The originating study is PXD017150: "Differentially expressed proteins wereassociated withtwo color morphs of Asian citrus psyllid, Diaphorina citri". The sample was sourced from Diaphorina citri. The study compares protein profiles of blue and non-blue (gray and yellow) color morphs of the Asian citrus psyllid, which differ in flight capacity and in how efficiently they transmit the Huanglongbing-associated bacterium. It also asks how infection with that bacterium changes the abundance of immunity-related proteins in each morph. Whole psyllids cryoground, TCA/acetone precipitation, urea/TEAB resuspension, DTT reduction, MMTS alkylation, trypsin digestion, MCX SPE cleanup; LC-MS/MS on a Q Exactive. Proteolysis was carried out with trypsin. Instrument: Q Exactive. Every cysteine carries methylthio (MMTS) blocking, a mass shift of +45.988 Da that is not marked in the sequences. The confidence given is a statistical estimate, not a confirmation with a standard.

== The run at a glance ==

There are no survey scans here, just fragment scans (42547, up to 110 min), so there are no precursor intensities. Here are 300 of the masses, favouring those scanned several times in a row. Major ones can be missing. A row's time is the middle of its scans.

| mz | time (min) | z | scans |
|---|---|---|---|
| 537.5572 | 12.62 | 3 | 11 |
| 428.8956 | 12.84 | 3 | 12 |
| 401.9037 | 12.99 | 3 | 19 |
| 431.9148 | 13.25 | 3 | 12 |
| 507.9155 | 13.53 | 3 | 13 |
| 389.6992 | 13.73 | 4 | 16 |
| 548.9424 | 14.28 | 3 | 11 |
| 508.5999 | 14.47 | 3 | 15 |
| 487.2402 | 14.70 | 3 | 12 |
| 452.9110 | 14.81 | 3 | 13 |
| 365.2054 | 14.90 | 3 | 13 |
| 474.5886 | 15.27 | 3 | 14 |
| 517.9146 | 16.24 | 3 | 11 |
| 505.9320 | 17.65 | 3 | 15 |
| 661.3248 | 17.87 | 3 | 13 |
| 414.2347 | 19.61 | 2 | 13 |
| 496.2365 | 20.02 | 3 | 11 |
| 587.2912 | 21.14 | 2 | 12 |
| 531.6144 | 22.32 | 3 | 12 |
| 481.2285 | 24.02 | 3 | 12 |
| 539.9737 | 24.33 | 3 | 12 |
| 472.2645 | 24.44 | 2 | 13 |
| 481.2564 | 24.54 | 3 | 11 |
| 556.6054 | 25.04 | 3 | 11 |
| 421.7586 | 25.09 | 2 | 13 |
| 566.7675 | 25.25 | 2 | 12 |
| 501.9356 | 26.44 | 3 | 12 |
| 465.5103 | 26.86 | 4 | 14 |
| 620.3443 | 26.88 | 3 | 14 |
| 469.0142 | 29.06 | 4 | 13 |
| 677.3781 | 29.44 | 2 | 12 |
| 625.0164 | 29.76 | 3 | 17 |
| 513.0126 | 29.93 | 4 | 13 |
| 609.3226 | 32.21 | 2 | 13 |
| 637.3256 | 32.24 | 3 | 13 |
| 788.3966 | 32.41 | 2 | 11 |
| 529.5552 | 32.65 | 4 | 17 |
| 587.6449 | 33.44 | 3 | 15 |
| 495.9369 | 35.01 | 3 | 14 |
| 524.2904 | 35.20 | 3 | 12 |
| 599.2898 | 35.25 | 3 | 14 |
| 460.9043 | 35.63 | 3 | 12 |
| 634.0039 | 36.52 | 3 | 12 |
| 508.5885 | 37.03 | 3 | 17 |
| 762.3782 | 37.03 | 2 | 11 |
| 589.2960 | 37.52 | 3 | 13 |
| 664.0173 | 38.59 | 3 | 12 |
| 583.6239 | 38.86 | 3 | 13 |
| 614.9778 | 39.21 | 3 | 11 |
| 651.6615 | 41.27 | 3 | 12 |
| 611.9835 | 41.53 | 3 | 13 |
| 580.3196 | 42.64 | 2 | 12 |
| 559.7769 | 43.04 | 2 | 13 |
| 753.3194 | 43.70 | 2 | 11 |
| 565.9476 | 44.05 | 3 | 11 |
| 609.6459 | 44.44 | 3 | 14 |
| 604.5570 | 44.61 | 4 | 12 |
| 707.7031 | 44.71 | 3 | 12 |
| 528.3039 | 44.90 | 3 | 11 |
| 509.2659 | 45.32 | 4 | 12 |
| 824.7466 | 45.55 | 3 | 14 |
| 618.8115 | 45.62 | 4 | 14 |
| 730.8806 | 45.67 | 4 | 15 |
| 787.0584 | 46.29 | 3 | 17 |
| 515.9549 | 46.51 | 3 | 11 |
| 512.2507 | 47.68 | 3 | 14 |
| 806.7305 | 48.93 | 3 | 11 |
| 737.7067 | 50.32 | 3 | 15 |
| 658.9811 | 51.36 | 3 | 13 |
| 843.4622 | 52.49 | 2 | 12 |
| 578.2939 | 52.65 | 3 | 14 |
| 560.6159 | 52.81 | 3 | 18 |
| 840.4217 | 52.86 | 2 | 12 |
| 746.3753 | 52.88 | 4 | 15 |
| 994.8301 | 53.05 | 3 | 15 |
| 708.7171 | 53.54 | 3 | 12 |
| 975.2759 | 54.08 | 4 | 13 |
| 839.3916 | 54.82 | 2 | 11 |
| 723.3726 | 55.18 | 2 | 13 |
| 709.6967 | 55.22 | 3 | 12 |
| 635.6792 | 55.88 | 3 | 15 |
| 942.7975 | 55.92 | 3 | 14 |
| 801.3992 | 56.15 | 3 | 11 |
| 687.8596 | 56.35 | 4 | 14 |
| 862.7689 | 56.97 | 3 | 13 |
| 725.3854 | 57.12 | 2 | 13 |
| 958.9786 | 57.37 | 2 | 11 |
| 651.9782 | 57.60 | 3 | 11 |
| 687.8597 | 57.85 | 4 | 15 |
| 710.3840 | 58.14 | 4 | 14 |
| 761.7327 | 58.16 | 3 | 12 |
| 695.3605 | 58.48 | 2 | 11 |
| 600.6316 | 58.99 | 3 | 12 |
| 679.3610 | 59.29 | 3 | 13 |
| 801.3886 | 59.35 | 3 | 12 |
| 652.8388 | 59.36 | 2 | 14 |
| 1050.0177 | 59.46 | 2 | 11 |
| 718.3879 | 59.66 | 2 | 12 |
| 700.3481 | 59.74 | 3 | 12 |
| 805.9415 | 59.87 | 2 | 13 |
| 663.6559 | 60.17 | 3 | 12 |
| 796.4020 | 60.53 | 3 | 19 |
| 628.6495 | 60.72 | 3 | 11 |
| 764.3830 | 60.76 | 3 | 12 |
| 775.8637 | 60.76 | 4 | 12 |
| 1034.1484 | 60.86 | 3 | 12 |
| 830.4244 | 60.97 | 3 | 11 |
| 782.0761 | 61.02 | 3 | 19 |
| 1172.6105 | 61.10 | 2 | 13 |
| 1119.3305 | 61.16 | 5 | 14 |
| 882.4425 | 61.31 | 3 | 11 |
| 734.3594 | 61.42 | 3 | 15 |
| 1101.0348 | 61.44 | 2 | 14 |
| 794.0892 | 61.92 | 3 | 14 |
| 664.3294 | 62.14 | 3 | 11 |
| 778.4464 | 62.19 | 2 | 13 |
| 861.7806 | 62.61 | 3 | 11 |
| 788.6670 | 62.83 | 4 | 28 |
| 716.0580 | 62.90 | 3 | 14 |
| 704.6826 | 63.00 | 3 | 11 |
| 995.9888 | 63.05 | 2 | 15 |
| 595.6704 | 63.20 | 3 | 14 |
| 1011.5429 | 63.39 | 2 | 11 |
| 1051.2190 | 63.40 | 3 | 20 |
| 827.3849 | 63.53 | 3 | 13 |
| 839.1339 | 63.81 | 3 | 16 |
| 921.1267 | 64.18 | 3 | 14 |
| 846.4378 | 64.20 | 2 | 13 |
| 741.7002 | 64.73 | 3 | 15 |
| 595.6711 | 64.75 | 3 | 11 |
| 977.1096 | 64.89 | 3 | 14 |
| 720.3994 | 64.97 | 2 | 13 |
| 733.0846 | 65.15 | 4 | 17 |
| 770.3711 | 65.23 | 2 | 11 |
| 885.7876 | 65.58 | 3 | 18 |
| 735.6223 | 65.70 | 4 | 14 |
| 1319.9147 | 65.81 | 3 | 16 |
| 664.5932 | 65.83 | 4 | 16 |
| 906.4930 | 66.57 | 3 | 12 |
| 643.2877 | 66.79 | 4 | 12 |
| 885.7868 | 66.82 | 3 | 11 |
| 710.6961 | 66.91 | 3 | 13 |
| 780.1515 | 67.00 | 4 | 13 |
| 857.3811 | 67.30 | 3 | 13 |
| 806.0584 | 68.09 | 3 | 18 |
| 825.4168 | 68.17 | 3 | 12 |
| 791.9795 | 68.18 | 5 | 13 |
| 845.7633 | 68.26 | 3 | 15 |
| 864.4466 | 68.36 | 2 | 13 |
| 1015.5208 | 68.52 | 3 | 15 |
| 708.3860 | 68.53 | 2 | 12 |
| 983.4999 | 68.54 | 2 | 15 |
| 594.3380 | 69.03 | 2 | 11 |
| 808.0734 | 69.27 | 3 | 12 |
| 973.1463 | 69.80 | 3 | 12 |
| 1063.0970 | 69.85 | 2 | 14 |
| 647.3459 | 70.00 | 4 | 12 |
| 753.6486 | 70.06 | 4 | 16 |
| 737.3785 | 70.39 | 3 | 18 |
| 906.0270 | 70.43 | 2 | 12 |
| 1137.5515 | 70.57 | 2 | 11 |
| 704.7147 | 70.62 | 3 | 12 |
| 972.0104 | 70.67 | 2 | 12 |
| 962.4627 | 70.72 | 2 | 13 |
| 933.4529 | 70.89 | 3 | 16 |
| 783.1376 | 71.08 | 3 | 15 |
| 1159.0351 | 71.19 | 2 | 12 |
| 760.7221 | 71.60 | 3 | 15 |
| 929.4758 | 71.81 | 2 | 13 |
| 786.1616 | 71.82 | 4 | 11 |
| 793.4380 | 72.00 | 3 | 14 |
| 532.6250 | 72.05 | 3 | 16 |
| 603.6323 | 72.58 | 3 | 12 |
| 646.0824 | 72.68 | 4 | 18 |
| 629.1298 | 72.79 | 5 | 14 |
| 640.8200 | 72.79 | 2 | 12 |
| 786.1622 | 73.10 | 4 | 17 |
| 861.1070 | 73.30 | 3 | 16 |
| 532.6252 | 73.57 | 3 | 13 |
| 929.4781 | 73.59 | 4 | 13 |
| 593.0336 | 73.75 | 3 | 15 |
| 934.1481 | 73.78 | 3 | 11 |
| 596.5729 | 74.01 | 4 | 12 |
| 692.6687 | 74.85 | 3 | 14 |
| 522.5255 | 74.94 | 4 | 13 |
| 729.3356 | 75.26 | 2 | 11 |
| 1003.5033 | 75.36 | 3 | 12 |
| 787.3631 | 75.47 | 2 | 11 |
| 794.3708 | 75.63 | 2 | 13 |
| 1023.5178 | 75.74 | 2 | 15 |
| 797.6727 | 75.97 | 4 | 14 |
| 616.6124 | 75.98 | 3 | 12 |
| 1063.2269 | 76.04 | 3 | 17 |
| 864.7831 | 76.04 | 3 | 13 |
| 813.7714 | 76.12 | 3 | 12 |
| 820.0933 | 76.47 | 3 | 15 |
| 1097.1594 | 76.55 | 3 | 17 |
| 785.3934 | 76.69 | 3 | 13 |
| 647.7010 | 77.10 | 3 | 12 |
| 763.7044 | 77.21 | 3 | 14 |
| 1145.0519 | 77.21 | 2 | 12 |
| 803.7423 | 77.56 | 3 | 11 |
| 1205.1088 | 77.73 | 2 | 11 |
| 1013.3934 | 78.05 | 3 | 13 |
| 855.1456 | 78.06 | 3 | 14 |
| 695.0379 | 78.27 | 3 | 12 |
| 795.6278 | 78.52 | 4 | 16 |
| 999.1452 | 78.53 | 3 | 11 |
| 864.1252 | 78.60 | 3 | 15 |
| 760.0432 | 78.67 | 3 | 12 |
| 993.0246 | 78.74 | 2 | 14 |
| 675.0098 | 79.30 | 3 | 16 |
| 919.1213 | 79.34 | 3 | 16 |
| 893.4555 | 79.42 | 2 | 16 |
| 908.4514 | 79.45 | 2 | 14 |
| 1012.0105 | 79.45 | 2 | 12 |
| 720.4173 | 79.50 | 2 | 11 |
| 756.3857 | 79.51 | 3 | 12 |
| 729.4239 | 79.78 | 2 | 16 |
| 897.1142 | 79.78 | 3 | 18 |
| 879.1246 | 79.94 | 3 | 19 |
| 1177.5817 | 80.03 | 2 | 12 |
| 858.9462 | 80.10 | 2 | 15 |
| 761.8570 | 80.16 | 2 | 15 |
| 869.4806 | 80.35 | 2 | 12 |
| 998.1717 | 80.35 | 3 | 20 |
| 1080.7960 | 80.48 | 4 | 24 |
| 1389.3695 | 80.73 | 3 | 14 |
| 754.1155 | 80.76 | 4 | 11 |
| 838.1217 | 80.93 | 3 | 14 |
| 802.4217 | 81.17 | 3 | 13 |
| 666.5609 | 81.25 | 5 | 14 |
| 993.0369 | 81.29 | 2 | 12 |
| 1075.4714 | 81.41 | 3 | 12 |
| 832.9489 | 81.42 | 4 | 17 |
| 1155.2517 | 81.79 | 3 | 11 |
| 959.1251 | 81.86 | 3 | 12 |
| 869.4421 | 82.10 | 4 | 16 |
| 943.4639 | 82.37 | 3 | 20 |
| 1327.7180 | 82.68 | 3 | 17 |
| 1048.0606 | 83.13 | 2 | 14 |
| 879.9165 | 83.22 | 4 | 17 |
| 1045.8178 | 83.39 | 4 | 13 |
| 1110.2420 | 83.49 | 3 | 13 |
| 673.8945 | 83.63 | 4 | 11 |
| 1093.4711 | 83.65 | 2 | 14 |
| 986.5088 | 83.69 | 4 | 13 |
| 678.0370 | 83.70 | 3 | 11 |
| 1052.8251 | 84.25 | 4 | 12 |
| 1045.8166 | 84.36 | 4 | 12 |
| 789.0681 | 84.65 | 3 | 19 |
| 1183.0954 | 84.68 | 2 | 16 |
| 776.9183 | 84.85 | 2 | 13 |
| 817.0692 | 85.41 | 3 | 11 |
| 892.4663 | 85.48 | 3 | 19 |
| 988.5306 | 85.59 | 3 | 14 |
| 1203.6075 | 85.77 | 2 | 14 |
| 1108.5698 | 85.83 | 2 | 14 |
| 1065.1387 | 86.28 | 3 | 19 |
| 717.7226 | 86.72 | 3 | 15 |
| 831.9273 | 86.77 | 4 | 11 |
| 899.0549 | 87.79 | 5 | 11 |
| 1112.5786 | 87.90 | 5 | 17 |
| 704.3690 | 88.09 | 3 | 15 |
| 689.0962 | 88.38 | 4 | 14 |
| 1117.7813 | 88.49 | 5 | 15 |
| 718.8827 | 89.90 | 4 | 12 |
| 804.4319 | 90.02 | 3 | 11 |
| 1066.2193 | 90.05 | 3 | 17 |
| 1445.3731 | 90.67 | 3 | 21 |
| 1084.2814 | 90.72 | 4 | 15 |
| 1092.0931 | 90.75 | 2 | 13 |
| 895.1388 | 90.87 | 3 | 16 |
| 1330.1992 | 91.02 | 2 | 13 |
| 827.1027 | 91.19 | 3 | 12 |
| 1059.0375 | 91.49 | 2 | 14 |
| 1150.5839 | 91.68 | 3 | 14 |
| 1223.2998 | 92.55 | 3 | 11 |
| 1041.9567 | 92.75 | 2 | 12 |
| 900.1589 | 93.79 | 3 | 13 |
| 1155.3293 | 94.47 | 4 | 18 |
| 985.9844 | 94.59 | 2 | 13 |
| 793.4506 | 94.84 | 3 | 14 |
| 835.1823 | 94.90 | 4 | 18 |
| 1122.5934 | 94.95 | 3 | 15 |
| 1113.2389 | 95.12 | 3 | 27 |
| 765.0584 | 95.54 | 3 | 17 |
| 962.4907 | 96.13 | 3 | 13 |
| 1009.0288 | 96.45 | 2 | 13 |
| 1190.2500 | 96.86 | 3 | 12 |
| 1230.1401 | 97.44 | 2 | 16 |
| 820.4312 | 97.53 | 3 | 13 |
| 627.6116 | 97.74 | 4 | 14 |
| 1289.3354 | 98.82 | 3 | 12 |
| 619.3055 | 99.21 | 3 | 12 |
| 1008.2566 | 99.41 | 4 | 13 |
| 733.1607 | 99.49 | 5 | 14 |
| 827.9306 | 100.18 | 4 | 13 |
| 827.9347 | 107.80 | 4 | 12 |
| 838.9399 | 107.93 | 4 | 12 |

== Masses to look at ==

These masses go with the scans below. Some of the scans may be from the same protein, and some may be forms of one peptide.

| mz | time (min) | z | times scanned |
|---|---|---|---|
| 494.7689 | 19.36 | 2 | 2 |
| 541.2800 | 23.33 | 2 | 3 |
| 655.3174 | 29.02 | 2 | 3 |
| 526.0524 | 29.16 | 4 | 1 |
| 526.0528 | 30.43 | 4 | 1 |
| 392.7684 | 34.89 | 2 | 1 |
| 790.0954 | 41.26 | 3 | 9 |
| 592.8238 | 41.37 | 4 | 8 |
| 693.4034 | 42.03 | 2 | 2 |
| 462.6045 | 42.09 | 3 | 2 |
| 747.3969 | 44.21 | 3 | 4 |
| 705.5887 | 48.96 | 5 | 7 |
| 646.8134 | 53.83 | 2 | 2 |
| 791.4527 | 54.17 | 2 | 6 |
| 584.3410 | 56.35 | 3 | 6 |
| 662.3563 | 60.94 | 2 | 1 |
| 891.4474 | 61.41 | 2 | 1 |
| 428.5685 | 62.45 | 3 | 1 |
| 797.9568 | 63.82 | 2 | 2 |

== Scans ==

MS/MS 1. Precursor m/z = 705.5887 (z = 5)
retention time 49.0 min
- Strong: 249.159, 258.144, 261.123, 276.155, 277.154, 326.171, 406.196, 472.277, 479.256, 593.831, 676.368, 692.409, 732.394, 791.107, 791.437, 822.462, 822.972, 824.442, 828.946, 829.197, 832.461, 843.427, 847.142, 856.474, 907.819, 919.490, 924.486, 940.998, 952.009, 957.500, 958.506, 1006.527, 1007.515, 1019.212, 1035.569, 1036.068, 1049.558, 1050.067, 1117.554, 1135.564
Annotated peaks:
276.155,y2 +EK
472.277,y4 +PV
732.394,y6 +PY
957.500,y8 +PQ
479.256,y8++
940.998,y16++
907.819,y23+++
692.409,b12++
822.462,b14++ +PY
791.107,b20+++
856.474,b22+++ +PV
258.144,y2-H2O
843.427,y7-NH3
326.171,internal PVE
791.437,b20+++ 13C
822.972,b14++ 13C
958.506,y8 13C
Candidate: IVEKPVHIDRPVPYPVDRPYPVPQPYPVEK
Certainty: 90%

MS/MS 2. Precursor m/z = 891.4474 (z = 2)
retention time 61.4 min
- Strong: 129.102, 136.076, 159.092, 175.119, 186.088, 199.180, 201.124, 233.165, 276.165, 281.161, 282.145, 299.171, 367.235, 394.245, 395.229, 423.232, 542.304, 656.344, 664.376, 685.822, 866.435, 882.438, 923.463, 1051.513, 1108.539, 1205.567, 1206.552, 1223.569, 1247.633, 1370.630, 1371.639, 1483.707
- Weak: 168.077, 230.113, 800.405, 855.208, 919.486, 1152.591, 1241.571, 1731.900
Annotated peaks:
175.119,y1 +R
276.165,y2 +T
423.232,y3 +F
664.376,y5 +QL
866.435,y7 +SD
923.463,y8 +G
1051.513,y9 +Q
1108.539,y10 +G
1223.569,y11 +N(+0.98)
1370.630,y12 +F
685.822,y12++
1483.707,y13 +L
186.088,b2 +QG
299.171,b3 +L
1205.567,y11-H2O
1206.552,y11-NH3
168.077,b2-H2O
281.161,b3-H2O
282.145,b3-NH3
394.245,b4-H2O
395.229,b4-NH3
542.304,b5-NH3
656.344,b6-H2O
882.438,prec-H2O++
1371.639,y12 13C
Candidate: QGLLFN(+0.98)GQGSDQLFTR
Certainty: 99%

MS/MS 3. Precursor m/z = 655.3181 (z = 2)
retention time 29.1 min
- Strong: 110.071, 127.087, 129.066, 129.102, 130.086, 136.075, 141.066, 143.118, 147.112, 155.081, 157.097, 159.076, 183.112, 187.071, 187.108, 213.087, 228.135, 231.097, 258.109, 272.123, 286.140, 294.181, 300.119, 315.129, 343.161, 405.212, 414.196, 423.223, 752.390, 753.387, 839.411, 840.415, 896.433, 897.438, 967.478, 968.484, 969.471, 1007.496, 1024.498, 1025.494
Annotated peaks:
147.112,y1 +K
294.181,y2 +F
423.223,y3 +E
839.411,y7
896.433,y8 +G
967.478,y9 +A
1024.498,y10 +G
187.071,b2 +AD
286.140,b3 +V
343.161,b4 +G
414.196,b5 +A
129.102,y1-H2O
130.086,y1-NH3
405.212,y3-H2O
159.076,a2
129.066,internal GA
157.097,internal VG
213.087,internal TE-H2O
228.135,internal VGA
231.097,internal TE
272.123,internal DVG
897.438,y8 13C
968.484,y9 13C
1025.494,y10 13C
Candidate: ADVGAGSTEVEFK
Certainty: 99%

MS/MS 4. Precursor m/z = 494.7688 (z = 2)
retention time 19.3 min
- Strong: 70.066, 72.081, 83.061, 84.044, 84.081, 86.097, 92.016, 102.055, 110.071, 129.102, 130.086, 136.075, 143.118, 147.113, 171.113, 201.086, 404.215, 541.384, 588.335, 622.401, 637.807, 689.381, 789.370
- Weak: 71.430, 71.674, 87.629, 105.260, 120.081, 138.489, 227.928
Annotated peaks:
147.113,y1 +K
404.215,y4 +DAA
588.335,y6 +AL
689.381,y7 +T
171.113,b2 +AV
129.102,y1-H2O
130.086,y1-NH3
143.118,a2
72.081,imm. V
84.044,imm. E-H2O
84.081,imm. K-NH3
86.097,imm. L/I
102.055,imm. E
Candidate: AVETALDAAK
Certainty: 99%

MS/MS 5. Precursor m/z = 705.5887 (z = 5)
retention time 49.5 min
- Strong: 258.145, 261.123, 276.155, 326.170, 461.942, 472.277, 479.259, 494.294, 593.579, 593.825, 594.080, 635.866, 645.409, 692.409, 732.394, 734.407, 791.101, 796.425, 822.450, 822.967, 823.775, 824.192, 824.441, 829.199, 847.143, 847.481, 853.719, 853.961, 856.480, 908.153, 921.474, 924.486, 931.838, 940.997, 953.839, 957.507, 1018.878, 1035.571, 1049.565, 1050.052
Same precursor as scan 1 and at about the same time. The peaks in common include scan 1's b20+++, b22+++, y2, y4, y6, y8, y8++ and y16++.
Annotated peaks:
276.155,y2 +EK
472.277,y4 +PV
732.394,y6 +PY
957.507,y8 +PQ
479.259,y8++
940.997,y16++
1018.878,y26+++
692.409,b12++
461.942,b12+++
494.294,b13+++ +P
791.101,b20+++
856.480,b22+++ +PV
258.145,y2-H2O
261.123,internal PY
326.170,internal PVE
Candidate: IVEKPVHIDRPVPYPVDRPYPVPQPYPVEK
Certainty: 90%

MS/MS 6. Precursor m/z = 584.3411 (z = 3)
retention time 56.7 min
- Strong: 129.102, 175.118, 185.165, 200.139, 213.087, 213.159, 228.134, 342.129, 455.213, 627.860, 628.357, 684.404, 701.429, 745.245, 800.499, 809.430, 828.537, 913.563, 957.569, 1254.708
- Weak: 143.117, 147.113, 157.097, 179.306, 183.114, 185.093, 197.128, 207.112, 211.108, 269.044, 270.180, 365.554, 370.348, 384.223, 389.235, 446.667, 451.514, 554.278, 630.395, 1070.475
Annotated peaks:
175.118,y1 +R
701.429,y6
800.499,y7 +V
1254.708,y11
627.860,y11++
684.404,y12++ +I
157.097,b2 +GV
270.180,b3 +L
384.223,b4 +N
200.139,y3-NH3++
129.102,a2
185.093,internal PS
185.165,internal VL-CO
197.128,internal VP
213.087,internal PD
213.159,internal VL
228.134,internal LN
342.129,internal PDE
455.213,internal IPDE
554.278,internal PDEIV
628.357,y11++ 13C
Candidate: GVLNIPDEIVPSTLKR
Certainty: 90%

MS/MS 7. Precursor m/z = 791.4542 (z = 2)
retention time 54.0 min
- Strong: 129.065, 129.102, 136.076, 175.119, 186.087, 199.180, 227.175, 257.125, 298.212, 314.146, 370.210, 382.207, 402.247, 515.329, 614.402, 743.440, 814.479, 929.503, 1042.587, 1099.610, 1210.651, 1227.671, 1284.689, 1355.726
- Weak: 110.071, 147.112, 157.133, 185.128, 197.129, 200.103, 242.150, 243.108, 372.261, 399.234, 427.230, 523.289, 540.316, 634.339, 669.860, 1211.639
Annotated peaks:
175.119,y1 +R
402.247,y3 +NL
515.329,y4 +I
614.402,y5 +V
743.440,y6 +E
814.479,y7 +A
929.503,y8 +D
1042.587,y9 +I
1099.610,y10 +G
1227.671,y11 +Q
1284.689,y12 +G
1355.726,y13 +A
227.175,b2 +IL
298.212,b3 +A
540.316,b6 +GQG
399.234,y7-NH3++
1210.651,y11-NH3
634.339,y12-NH3++
669.860,y13-NH3++
523.289,b6-NH3
199.180,a2
129.065,internal AG
157.133,internal LA-CO
185.128,internal LA
186.087,internal GQ
242.150,internal LAG
243.108,internal GQG
257.125,internal AGQ
314.146,internal AGQG
370.210,internal LAGQ
Candidate: ILAGQGIDAEVINLR
Certainty: 99%

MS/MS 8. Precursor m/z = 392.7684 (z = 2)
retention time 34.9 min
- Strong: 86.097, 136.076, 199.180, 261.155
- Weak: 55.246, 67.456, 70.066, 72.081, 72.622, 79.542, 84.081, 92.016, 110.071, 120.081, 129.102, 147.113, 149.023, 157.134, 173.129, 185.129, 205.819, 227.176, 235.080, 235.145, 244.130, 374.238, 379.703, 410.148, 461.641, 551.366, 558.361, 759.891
Annotated peaks:
147.113,y1 +K
261.155,y2 +N
374.238,y3 +I
558.361,y5 +LA
227.176,b2 +LL
129.102,y1-H2O
244.130,y2-NH3
199.180,a2
157.134,internal LA-CO
185.129,internal LA
84.081,imm. K-NH3
86.097,imm. L/I
Candidate: LLLAINK
Certainty: 90%

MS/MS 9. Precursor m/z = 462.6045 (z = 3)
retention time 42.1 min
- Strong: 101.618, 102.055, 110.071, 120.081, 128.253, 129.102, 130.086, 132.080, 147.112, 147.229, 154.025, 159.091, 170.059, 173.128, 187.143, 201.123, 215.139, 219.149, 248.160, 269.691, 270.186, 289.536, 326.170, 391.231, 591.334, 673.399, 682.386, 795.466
Annotated peaks:
147.112,y1 +K
248.160,y2 +T
591.334,y5 +ETI
201.123,b2 +SL
682.386,b6
795.466,b7 +I
129.102,y1-H2O
130.086,y1-NH3
173.128,a2
326.170,internal PLD
102.055,imm. E
Candidate: SLRPLDIETITK
Certainty: 90%

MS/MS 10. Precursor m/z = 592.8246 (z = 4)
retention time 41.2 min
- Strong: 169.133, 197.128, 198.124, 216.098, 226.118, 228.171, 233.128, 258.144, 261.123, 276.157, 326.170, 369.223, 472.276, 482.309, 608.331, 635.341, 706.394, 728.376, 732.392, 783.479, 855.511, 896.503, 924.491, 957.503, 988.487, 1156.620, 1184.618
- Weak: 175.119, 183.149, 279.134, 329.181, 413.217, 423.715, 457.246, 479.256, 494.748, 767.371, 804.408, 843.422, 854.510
Annotated peaks:
276.157,y2 +EK
472.276,y4 +PV
635.341,y5 +Y
732.392,y6 +P
957.503,y8 +PQ
479.256,y8++
228.171,b2 +KV
608.331,b10++
706.394,b12++ +PV
258.144,y2-H2O
843.422,y7-NH3
326.170,internal PVE
457.246,internal VPYP
728.376,internal PYPVDR
Candidate: KVPYPVDRPYPVPQPYPVEK
Certainty: 90%

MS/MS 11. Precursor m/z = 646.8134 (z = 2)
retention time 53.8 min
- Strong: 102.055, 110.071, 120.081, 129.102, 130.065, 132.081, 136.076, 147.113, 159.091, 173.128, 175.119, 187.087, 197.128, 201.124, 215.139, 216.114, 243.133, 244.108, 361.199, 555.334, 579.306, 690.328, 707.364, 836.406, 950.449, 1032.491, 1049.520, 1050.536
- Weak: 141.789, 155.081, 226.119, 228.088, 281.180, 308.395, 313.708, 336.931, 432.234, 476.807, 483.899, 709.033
Annotated peaks:
175.119,y1 +R
361.199,y2 +W
432.234,y3 +A
579.306,y4 +F
707.364,y5 +Q
836.406,y6 +E
950.449,y7 +N
1049.520,y8 +V
244.108,b2 +GW
690.328,y5-NH3
1032.491,y8-NH3
216.114,a2
102.055,imm. E
120.081,imm. F
159.091,imm. W
Candidate: GWVNEQFAWR
Certainty: 99%

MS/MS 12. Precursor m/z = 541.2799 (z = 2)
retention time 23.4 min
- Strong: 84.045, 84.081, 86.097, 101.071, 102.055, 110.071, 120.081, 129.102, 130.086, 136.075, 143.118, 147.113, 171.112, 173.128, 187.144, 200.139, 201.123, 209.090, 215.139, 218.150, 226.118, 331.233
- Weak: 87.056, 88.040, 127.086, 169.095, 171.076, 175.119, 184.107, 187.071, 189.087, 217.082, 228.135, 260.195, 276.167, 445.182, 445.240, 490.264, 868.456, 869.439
Annotated peaks: nothing assigned
Candidate: unknown

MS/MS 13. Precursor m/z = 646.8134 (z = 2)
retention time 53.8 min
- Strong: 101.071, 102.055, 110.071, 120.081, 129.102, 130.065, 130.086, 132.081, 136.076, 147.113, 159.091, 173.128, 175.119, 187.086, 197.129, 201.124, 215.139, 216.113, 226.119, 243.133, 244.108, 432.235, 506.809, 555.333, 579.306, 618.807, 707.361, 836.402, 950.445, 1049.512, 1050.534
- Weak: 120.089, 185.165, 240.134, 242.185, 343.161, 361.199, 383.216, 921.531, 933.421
The same precursor as scan 11 and at about the same time. Recurring here: scan 11's y1, y2, y3, y4, y5, y6, y7 and y8.
Annotated peaks:
175.119,y1 +R
361.199,y2 +W
432.235,y3 +A
579.306,y4 +F
707.361,y5 +Q
836.402,y6 +E
950.445,y7 +N
1049.512,y8 +V
244.108,b2 +GW
933.421,y7-NH3
216.113,a2
343.161,internal VNE
101.071,imm. Q
102.055,imm. E
120.081,imm. F
159.091,imm. W
Candidate: GWVNEQFAWR
Certainty: 99%

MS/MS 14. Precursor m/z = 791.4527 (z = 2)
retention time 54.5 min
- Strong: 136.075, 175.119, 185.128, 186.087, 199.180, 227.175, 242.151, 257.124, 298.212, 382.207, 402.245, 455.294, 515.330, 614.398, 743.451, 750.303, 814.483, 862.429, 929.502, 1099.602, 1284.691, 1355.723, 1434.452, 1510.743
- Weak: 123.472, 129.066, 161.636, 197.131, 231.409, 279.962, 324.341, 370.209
The same precursor as scan 7. The peaks in common include that scan's y3, y4, y5, y7, y8, y10, y12 and y13.
Annotated peaks:
175.119,y1 +R
402.245,y3 +NL
515.330,y4 +I
614.398,y5 +V
814.483,y7 +AE
929.502,y8 +D
1099.602,y10 +GI
1284.691,y12 +GQ
1355.723,y13 +A
227.175,b2 +IL
298.212,b3 +A
199.180,a2
129.066,internal AG
185.128,internal LA
186.087,internal GQ
242.151,internal LAG
257.124,internal AGQ
370.209,internal LAGQ
Candidate: ILAGQGIDAEVINLR
Certainty: 99%

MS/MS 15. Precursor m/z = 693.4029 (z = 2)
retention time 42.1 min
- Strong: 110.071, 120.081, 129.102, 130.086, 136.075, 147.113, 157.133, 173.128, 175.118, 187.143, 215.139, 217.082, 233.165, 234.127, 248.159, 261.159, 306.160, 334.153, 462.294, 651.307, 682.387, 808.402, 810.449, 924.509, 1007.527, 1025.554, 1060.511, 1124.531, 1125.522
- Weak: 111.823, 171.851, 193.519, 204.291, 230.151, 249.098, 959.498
The same neutral mass as scan 9, in a different charge state and at about the same time. Recurring here: scan 9's b6, y1 and y2.
Annotated peaks:
147.113,y1 +K
248.159,y2 +T
462.294,y4 +TI
682.387,b6
924.509,b8 +IE
1025.554,b9 +T
129.102,y1-H2O
130.086,y1-NH3
230.151,y2-H2O
173.128,a2
Candidate: SLRPLDIETITK
Certainty: 90%

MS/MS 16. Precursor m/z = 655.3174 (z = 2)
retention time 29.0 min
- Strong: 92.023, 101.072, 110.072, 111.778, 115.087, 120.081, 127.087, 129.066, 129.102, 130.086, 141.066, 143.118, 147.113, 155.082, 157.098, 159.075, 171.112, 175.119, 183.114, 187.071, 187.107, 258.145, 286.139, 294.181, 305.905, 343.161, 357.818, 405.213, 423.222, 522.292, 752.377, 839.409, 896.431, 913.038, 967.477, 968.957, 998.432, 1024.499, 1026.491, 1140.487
Same precursor as scan 3 and at about the same time. Shared peaks include scan 3's b4, y1, y2, y3, y7, y8, y9 and y10.
Annotated peaks:
147.113,y1 +K
294.181,y2 +F
423.222,y3 +E
522.292,y4 +V
752.377,y6 +TE
839.409,y7 +S
896.431,y8 +G
967.477,y9 +A
1024.499,y10 +G
187.071,b2 +AD
286.139,b3 +V
343.161,b4 +G
129.102,y1-H2O
130.086,y1-NH3
405.213,y3-H2O
998.432,b11-H2O
159.075,a2
258.145,a3
101.072,internal GA-CO
129.066,internal GA
157.098,internal VG
120.081,imm. F
Candidate: ADVGAGSTEVEFK
Certainty: 99%

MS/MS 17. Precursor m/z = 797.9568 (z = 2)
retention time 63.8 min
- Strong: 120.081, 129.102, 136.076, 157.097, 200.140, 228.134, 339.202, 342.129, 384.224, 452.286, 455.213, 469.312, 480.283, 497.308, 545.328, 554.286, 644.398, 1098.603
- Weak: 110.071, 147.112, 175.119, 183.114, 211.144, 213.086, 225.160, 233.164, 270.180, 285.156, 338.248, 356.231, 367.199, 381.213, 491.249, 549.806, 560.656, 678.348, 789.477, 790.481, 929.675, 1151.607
Compared with scan 6, this peptide measures about 156.10 Da lighter. Recurring here: scan 6's b2, b3 and b4. Shifted by that mass, divided by the ion's charge: scan 6's y6 to 545.328 (y5 here), y7 to 644.398 (y6 here), y11 to 1098.603 (y10 here), y11++ to 549.806 (y10++ here).
Annotated peaks:
147.112,y1 +K
545.328,y5
644.398,y6 +V
1098.603,y10
549.806,y10++
157.097,b2 +GV
270.180,b3 +L
384.224,b4 +N
497.308,b5 +I
367.199,b4-NH3
480.283,b5-NH3
129.102,a2
356.231,a4
469.312,a5
200.140,internal LN-CO
211.144,internal IP
213.086,internal PD
228.134,internal LN
342.129,internal PDE
455.213,internal IPDE
Candidate: GVLNIPDEIVPSTLK
Certainty: 99%

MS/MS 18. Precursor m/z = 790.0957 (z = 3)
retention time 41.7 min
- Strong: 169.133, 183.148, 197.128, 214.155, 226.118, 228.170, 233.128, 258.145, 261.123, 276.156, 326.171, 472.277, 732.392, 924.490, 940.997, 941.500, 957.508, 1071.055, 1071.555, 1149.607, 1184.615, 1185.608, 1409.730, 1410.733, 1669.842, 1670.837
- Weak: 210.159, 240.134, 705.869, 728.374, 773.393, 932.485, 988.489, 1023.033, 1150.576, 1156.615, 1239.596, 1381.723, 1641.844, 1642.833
The same neutral mass as scan 10, at another charge. The peaks in common include that scan's b2, y2, y4, y6 and y8.
Annotated peaks:
276.156,y2 +EK
472.277,y4 +PV
732.392,y6 +PY
957.508,y8 +PQ
940.997,y16++
1071.055,y18++ +PY
228.170,b2 +KV
258.145,y2-H2O
932.485,y16-NH3++
210.159,b2-H2O
326.171,internal PVE
728.374,internal PYPVDR
941.500,y16++ 13C
1071.555,y18++ 13C
Candidate: KVPYPVDRPYPVPQPYPVEK
Certainty: 90%

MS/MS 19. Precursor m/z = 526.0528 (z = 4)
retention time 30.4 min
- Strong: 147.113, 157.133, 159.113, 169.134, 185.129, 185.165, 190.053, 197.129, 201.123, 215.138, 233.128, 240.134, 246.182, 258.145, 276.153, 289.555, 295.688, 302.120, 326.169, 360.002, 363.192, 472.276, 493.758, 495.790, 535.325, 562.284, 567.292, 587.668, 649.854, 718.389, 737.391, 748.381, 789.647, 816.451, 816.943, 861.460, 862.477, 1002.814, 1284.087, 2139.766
Annotated peaks:
147.113,y1 +K
276.153,y2 +E
472.276,y4 +PV
649.854,y11++
718.389,y12++ +H
816.451,y14++ +PV
258.145,y2-H2O
185.165,a2
326.169,internal PVE
Candidate: IVEKPVHVDRPVPYPVEK
Certainty: 90%

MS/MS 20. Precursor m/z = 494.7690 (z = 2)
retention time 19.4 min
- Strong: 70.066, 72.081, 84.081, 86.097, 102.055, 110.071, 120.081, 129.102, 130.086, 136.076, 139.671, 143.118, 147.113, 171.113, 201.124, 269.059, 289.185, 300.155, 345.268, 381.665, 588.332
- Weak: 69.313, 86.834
Same precursor as scan 4 and at about the same time. Recurring here: that scan's b2, y1 and y6.
Annotated peaks:
147.113,y1 +K
289.185,y3 +AA
588.332,y6 +ALD
171.113,b2 +AV
300.155,b3 +E
129.102,y1-H2O
130.086,y1-NH3
201.124,y2-NH3
143.118,a2
72.081,imm. V
84.081,imm. K-NH3
86.097,imm. L/I
102.055,imm. E
Candidate: AVETALDAAK
Certainty: 99%

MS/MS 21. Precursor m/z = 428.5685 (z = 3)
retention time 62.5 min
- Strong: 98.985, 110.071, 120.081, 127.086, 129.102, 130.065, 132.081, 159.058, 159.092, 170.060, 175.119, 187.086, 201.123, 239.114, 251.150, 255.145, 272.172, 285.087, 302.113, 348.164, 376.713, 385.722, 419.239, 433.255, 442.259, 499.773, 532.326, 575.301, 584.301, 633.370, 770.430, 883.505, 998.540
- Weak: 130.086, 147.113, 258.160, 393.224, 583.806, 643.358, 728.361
Annotated peaks:
175.119,y1 +R
272.172,y2 +P
419.239,y3 +F
532.326,y4 +L
633.370,y5 +T
770.430,y6 +H
385.722,y6++
883.505,y7 +L
442.259,y7++
998.540,y8 +D
499.773,y8++
255.145,y2-NH3
376.713,y6-H2O++
433.255,y7-H2O++
583.806,y9-H2O++
584.301,y9-NH3++
258.160,a2
239.114,internal HT
251.150,internal LH
302.113,internal WD
110.071,imm. H
120.081,imm. F
159.092,imm. W
Candidate: VWDLHTLFPR
Certainty: 98%

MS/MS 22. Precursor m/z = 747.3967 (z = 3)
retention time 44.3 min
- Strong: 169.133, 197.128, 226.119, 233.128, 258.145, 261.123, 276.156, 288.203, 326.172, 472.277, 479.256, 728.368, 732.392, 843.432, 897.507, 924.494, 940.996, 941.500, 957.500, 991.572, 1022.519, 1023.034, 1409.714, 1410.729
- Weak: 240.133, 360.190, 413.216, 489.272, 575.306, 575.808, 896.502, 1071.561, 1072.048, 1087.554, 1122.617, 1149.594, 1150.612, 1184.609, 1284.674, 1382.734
Against scan 18, the neutral mass is about 128.10 Da lighter. Recurring here: that scan's y2, y4, y6, y8 and y16++.
Annotated peaks:
276.156,y2 +EK
472.277,y4 +PV
732.392,y6 +PY
957.500,y8 +PQ
479.256,y8++
940.996,y16++
1022.519,y17++ +Y
197.128,b2 +VP
360.190,b3 +Y
924.494,b8
1087.554,b9 +Y
1184.609,b10 +P
258.145,y2-H2O
843.432,y7-NH3
169.133,a2
896.502,a8
226.119,internal PQ
233.128,internal PY-CO
261.123,internal PY
326.172,internal PVE
728.368,internal PYPVDR
941.500,y16++ 13C
Candidate: VPYPVDRPYPVPQPYPVEK
Certainty: 99%

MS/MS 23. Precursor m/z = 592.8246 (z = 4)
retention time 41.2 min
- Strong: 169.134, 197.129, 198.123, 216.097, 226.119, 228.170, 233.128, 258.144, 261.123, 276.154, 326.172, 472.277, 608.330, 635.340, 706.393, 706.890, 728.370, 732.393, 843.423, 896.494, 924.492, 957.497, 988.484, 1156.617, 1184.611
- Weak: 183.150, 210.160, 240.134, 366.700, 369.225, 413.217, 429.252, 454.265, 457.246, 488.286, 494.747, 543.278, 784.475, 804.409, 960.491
Same precursor as scan 10 and at about the same time. Recurring here: scan 10's b2, b10++, b12++, y2, y4, y5, y6 and y8.
Annotated peaks:
276.154,y2 +EK
472.277,y4 +PV
635.340,y5 +Y
732.393,y6 +P
366.700,y6++
957.497,y8 +PQ
228.170,b2 +KV
488.286,b4 +PY
608.330,b10++
706.393,b12++ +PV
258.144,y2-H2O
454.265,y4-H2O
843.423,y7-NH3
210.160,b2-H2O
169.134,internal VP-CO
197.129,internal VP
198.123,internal PQ-CO
226.119,internal PQ
233.128,internal PY-CO
261.123,internal PY
326.172,internal PVE
457.246,internal VPYP
728.370,internal PYPVDR
706.890,b12++ 13C
Candidate: KVPYPVDRPYPVPQPYPVEK
Certainty: 90%

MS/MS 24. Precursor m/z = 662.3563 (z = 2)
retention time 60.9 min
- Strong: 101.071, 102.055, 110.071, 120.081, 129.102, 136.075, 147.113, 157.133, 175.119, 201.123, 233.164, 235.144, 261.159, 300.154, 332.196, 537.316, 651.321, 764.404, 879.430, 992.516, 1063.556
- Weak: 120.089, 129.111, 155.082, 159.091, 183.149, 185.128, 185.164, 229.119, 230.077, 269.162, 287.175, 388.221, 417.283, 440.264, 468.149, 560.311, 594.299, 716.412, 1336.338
Annotated peaks:
175.119,y1 +R
594.299,y5
651.321,y6 +G
764.404,y7 +L
879.430,y8 +D
992.516,y9 +L
1063.556,y10 +A
261.159,b2 +FL
332.196,b3 +A
560.311,b5 +LD
233.164,a2
157.133,internal LA-CO
185.128,internal LA
201.123,internal LD-CO
229.119,internal LD
300.154,internal ALD
120.081,imm. F
Candidate: FLALDLGGTNFR
Certainty: 99%

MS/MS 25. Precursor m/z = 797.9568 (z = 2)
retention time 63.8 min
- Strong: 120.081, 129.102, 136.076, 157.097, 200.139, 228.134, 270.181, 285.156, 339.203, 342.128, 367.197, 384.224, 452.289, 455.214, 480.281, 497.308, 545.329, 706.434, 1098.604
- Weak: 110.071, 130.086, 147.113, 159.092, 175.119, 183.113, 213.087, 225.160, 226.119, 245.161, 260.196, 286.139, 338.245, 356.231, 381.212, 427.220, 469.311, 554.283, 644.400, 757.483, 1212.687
The same precursor as scan 17 and at about the same time. The peaks in common include that scan's b2, b3, b4, b5, y1, y5, y6 and y10.
Annotated peaks:
147.113,y1 +K
260.196,y2 +L
545.329,y5 +PST
644.400,y6 +V
757.483,y7 +I
1098.604,y10 +PDE
157.097,b2 +GV
270.181,b3 +L
384.224,b4 +N
497.308,b5 +I
130.086,y1-NH3
367.197,b4-NH3
480.281,b5-NH3
129.102,a2
356.231,a4
469.311,a5
200.139,internal LN-CO
213.087,internal PD
228.134,internal LN
286.139,internal PST
342.128,internal PDE
455.214,internal IPDE
554.283,internal PDEIV
Candidate: GVLNIPDEIVPSTLK
Certainty: 99%

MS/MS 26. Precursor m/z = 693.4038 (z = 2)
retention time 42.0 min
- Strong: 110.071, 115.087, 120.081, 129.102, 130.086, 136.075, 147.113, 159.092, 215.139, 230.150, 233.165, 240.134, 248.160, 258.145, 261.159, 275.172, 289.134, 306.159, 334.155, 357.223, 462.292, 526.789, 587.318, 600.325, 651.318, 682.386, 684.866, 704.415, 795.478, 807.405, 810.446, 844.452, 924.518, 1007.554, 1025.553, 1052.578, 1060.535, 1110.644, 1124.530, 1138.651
Same neutral mass as scan 9, in a different charge state and at about the same time. Recurring here: scan 9's b6, b7, y1 and y2.
Annotated peaks:
147.113,y1 +K
248.160,y2 +T
462.292,y4 +TI
704.415,y6 +IE
357.223,b3 +SLR
682.386,b6 +PLD
795.478,b7 +I
924.518,b8 +E
1025.553,b9 +T
1138.651,b10 +I
129.102,y1-H2O
130.086,y1-NH3
230.150,y2-H2O
1007.554,b9-H2O
1110.644,a10
Candidate: SLRPLDIETITK
Certainty: 99%

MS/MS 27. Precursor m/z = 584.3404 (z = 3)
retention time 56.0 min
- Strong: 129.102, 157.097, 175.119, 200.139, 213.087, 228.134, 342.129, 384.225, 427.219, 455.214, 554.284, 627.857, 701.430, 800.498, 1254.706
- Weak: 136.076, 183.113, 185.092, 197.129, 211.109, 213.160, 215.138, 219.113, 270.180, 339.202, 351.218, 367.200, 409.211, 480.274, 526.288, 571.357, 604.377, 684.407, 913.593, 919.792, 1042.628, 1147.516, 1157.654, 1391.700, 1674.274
The same precursor as scan 6. The peaks in common include that scan's b2, b3, b4, y1, y6, y7, y11 and y11++.
Annotated peaks:
175.119,y1 +R
604.377,y5
701.430,y6 +P
351.218,y6++
800.498,y7 +V
1042.628,y9 +EI
1157.654,y10 +D
1254.706,y11 +P
627.857,y11++
157.097,b2 +GV
270.180,b3 +L
384.225,b4 +N
200.139,y3-NH3++
367.200,b4-NH3
129.102,a2
185.092,internal PS
197.129,internal VP
213.087,internal PD
213.160,internal VL
215.138,internal TL
228.134,internal LN
342.129,internal PDE
455.214,internal IPDE
554.284,internal PDEIV
Candidate: GVLNIPDEIVPSTLKR
Certainty: 99%

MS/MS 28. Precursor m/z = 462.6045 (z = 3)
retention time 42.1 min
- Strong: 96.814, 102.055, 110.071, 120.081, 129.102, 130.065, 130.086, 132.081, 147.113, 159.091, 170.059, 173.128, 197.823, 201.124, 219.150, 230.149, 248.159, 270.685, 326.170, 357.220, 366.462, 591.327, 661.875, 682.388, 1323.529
Same precursor as scan 9 and at about the same time. Shared peaks include that scan's b2, b6, y1, y2 and y5.
Annotated peaks:
147.113,y1 +K
248.159,y2 +T
591.327,y5 +ETI
201.124,b2 +SL
357.220,b3 +R
682.388,b6 +PLD
129.102,y1-H2O
130.086,y1-NH3
230.149,y2-H2O
173.128,a2
326.170,internal PLD
102.055,imm. E
Candidate: SLRPLDIETITK
Certainty: 99%

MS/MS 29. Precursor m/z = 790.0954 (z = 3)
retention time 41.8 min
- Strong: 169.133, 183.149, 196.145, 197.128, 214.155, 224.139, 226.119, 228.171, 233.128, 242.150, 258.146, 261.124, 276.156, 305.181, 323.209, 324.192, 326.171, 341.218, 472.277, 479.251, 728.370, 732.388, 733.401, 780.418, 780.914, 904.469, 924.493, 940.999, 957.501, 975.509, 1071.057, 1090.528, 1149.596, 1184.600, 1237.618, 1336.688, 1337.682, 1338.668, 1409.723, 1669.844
Same precursor as scan 18 and at about the same time. The peaks in common include scan 18's b2, y2, y4, y6, y8, y16++ and y18++.
Annotated peaks:
276.156,y2 +EK
472.277,y4 +PV
732.388,y6 +PY
957.501,y8 +PQ
479.251,y8++
940.999,y16++
1071.057,y18++ +PY
228.171,b2 +KV
258.146,y2-H2O
326.171,internal PVE
728.370,internal PYPVDR
Candidate: KVPYPVDRPYPVPQPYPVEK
Certainty: 90%

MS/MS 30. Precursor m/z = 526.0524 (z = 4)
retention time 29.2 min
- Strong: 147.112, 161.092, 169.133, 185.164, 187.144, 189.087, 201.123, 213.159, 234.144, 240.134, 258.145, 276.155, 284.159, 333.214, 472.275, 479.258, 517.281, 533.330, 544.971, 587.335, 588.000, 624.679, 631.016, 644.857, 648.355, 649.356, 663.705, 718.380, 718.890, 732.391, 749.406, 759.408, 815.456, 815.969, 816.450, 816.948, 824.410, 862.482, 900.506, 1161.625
The same precursor as scan 19. Shared peaks include that scan's y1, y2, y4, y12++ and y14++.
Annotated peaks:
147.112,y1 +K
276.155,y2 +E
472.275,y4 +PV
732.391,y6 +PY
718.380,y12++
479.258,y12+++
816.450,y14++ +PV
213.159,b2 +IV
587.335,b10++
815.456,b14++
258.145,y2-H2O
759.408,y13-NH3++
185.164,a2
816.948,y14++ 13C
Candidate: IVEKPVHVDRPVPYPVEK
Certainty: 90%

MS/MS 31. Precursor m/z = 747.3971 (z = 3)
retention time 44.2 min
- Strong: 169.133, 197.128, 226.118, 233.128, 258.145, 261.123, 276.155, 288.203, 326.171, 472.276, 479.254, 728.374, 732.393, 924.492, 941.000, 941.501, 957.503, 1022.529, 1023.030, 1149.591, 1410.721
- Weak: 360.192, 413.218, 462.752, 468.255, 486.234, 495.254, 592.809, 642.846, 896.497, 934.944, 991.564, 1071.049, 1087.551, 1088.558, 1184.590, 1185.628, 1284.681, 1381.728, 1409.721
Same precursor as scan 22 and at about the same time. Recurring here: scan 22's b9, y2, y4, y6, y8, y8++, y16++ and y17++.
Annotated peaks:
276.155,y2 +EK
472.276,y4 +PV
732.393,y6 +PY
957.503,y8 +PQ
479.254,y8++
941.000,y16++
1022.529,y17++ +Y
1071.049,y18++ +P
197.128,b2 +VP
360.192,b3 +Y
924.492,b8
462.752,b8++
1087.551,b9 +Y
592.809,b10++ +P
258.145,y2-H2O
169.133,a2
896.497,a8
226.118,internal PQ
233.128,internal PY-CO
261.123,internal PY
326.171,internal PVE
468.255,internal PVDR
486.234,internal PQPY
728.374,internal PYPVDR
941.501,y16++ 13C
1088.558,b9 13C
Candidate: VPYPVDRPYPVPQPYPVEK
Certainty: 99%

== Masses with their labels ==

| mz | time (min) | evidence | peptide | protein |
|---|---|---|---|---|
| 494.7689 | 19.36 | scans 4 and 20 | AVETALDAAK | Pyruvate dehydrogenase E1 component subunit beta (A0A1S3DLF5) |
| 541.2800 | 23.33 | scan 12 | unknown | - |
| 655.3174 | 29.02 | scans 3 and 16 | ADVGAGSTEVEFK | 40S ribosomal protein S10-like (Q0PXY1) |
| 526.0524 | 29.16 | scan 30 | IVEKPVHVDRPVPYPVEK | Zinc finger protein 512B-like (A0A1S4ERT1) |
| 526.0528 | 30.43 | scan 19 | IVEKPVHVDRPVPYPVEK | Zinc finger protein 512B-like (A0A1S4ERT1) |
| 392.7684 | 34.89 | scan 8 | LLLAINK | Phosphotransferase (A0A3Q0IXU2) |
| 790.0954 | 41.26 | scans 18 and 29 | KVPYPVDRPYPVPQPYPVEK | Zinc finger protein 512B-like (A0A1S4ERT1) |
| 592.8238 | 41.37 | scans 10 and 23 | KVPYPVDRPYPVPQPYPVEK | Zinc finger protein 512B-like (A0A1S4ERT1) |
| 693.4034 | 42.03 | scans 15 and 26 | SLRPLDIETITK | Pyruvate dehydrogenase E1 component subunit beta (A0A1S3DLF5) |
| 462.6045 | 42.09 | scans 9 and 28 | SLRPLDIETITK | Pyruvate dehydrogenase E1 component subunit beta (A0A1S3DLF5) |
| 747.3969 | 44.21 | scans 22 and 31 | VPYPVDRPYPVPQPYPVEK | Zinc finger protein 512B-like (A0A1S4ERT1) |
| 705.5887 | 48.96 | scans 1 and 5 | IVEKPVHIDRPVPYPVDRPYPVPQPYPVEK | Zinc finger protein 512B-like (A0A1S4ERT1) |
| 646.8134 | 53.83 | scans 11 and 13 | GWVNEQFAWR | 40S ribosomal protein S10-like (Q0PXY1) |
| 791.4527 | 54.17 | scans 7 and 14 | ILAGQGIDAEVINLR | Pyruvate dehydrogenase E1 component subunit beta (A0A1S3DLF5) |
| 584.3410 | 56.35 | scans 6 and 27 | GVLNIPDEIVPSTLKR | 40S ribosomal protein S10-like (Q0PXY1) |
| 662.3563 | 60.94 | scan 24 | FLALDLGGTNFR | Phosphotransferase (A0A3Q0IXU2) |
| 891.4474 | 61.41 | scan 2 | QGLLFN(+0.98)GQGSDQLFTR | Phosphotransferase (A0A3Q0IXU2) |
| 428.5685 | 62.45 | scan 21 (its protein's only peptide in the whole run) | VWDLHTLFPR | Uncharacterized protein LOC103513701 (A0A3Q0J2H9) (rests on one peptide) |
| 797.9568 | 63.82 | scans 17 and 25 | GVLNIPDEIVPSTLK | 40S ribosomal protein S10-like (Q0PXY1) |

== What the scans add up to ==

- Scans 1, 5, 10, 18, 19, 22, 23, 29, 30 and 31: 4 peptides of Zinc finger protein 512B-like (LOC108254399, A0A1S4ERT1). These scans cover residues 10-57 and 62-81 of its 123 residues.
- Scans 2, 8 and 24: 3 peptides of Phosphotransferase (LOC103509493, A0A3Q0IXU2). These scans cover residues 60-66, 97-108 and 303-318 of its 446 residues.
- Scans 3, 6, 11, 13, 16, 17, 25 and 27: 4 peptides of 40S ribosomal protein S10-like (LOC103519819, Q0PXY1). These scans cover residues 53-62, 78-93 and 134-146 of its 159 residues.
- Scans 4, 7, 9, 14, 15, 20, 26 and 28: 3 peptides of Pyruvate dehydrogenase E1 component subunit beta (LOC103520085, A0A1S3DLF5). These scans cover residues 72-108 of its 152 residues.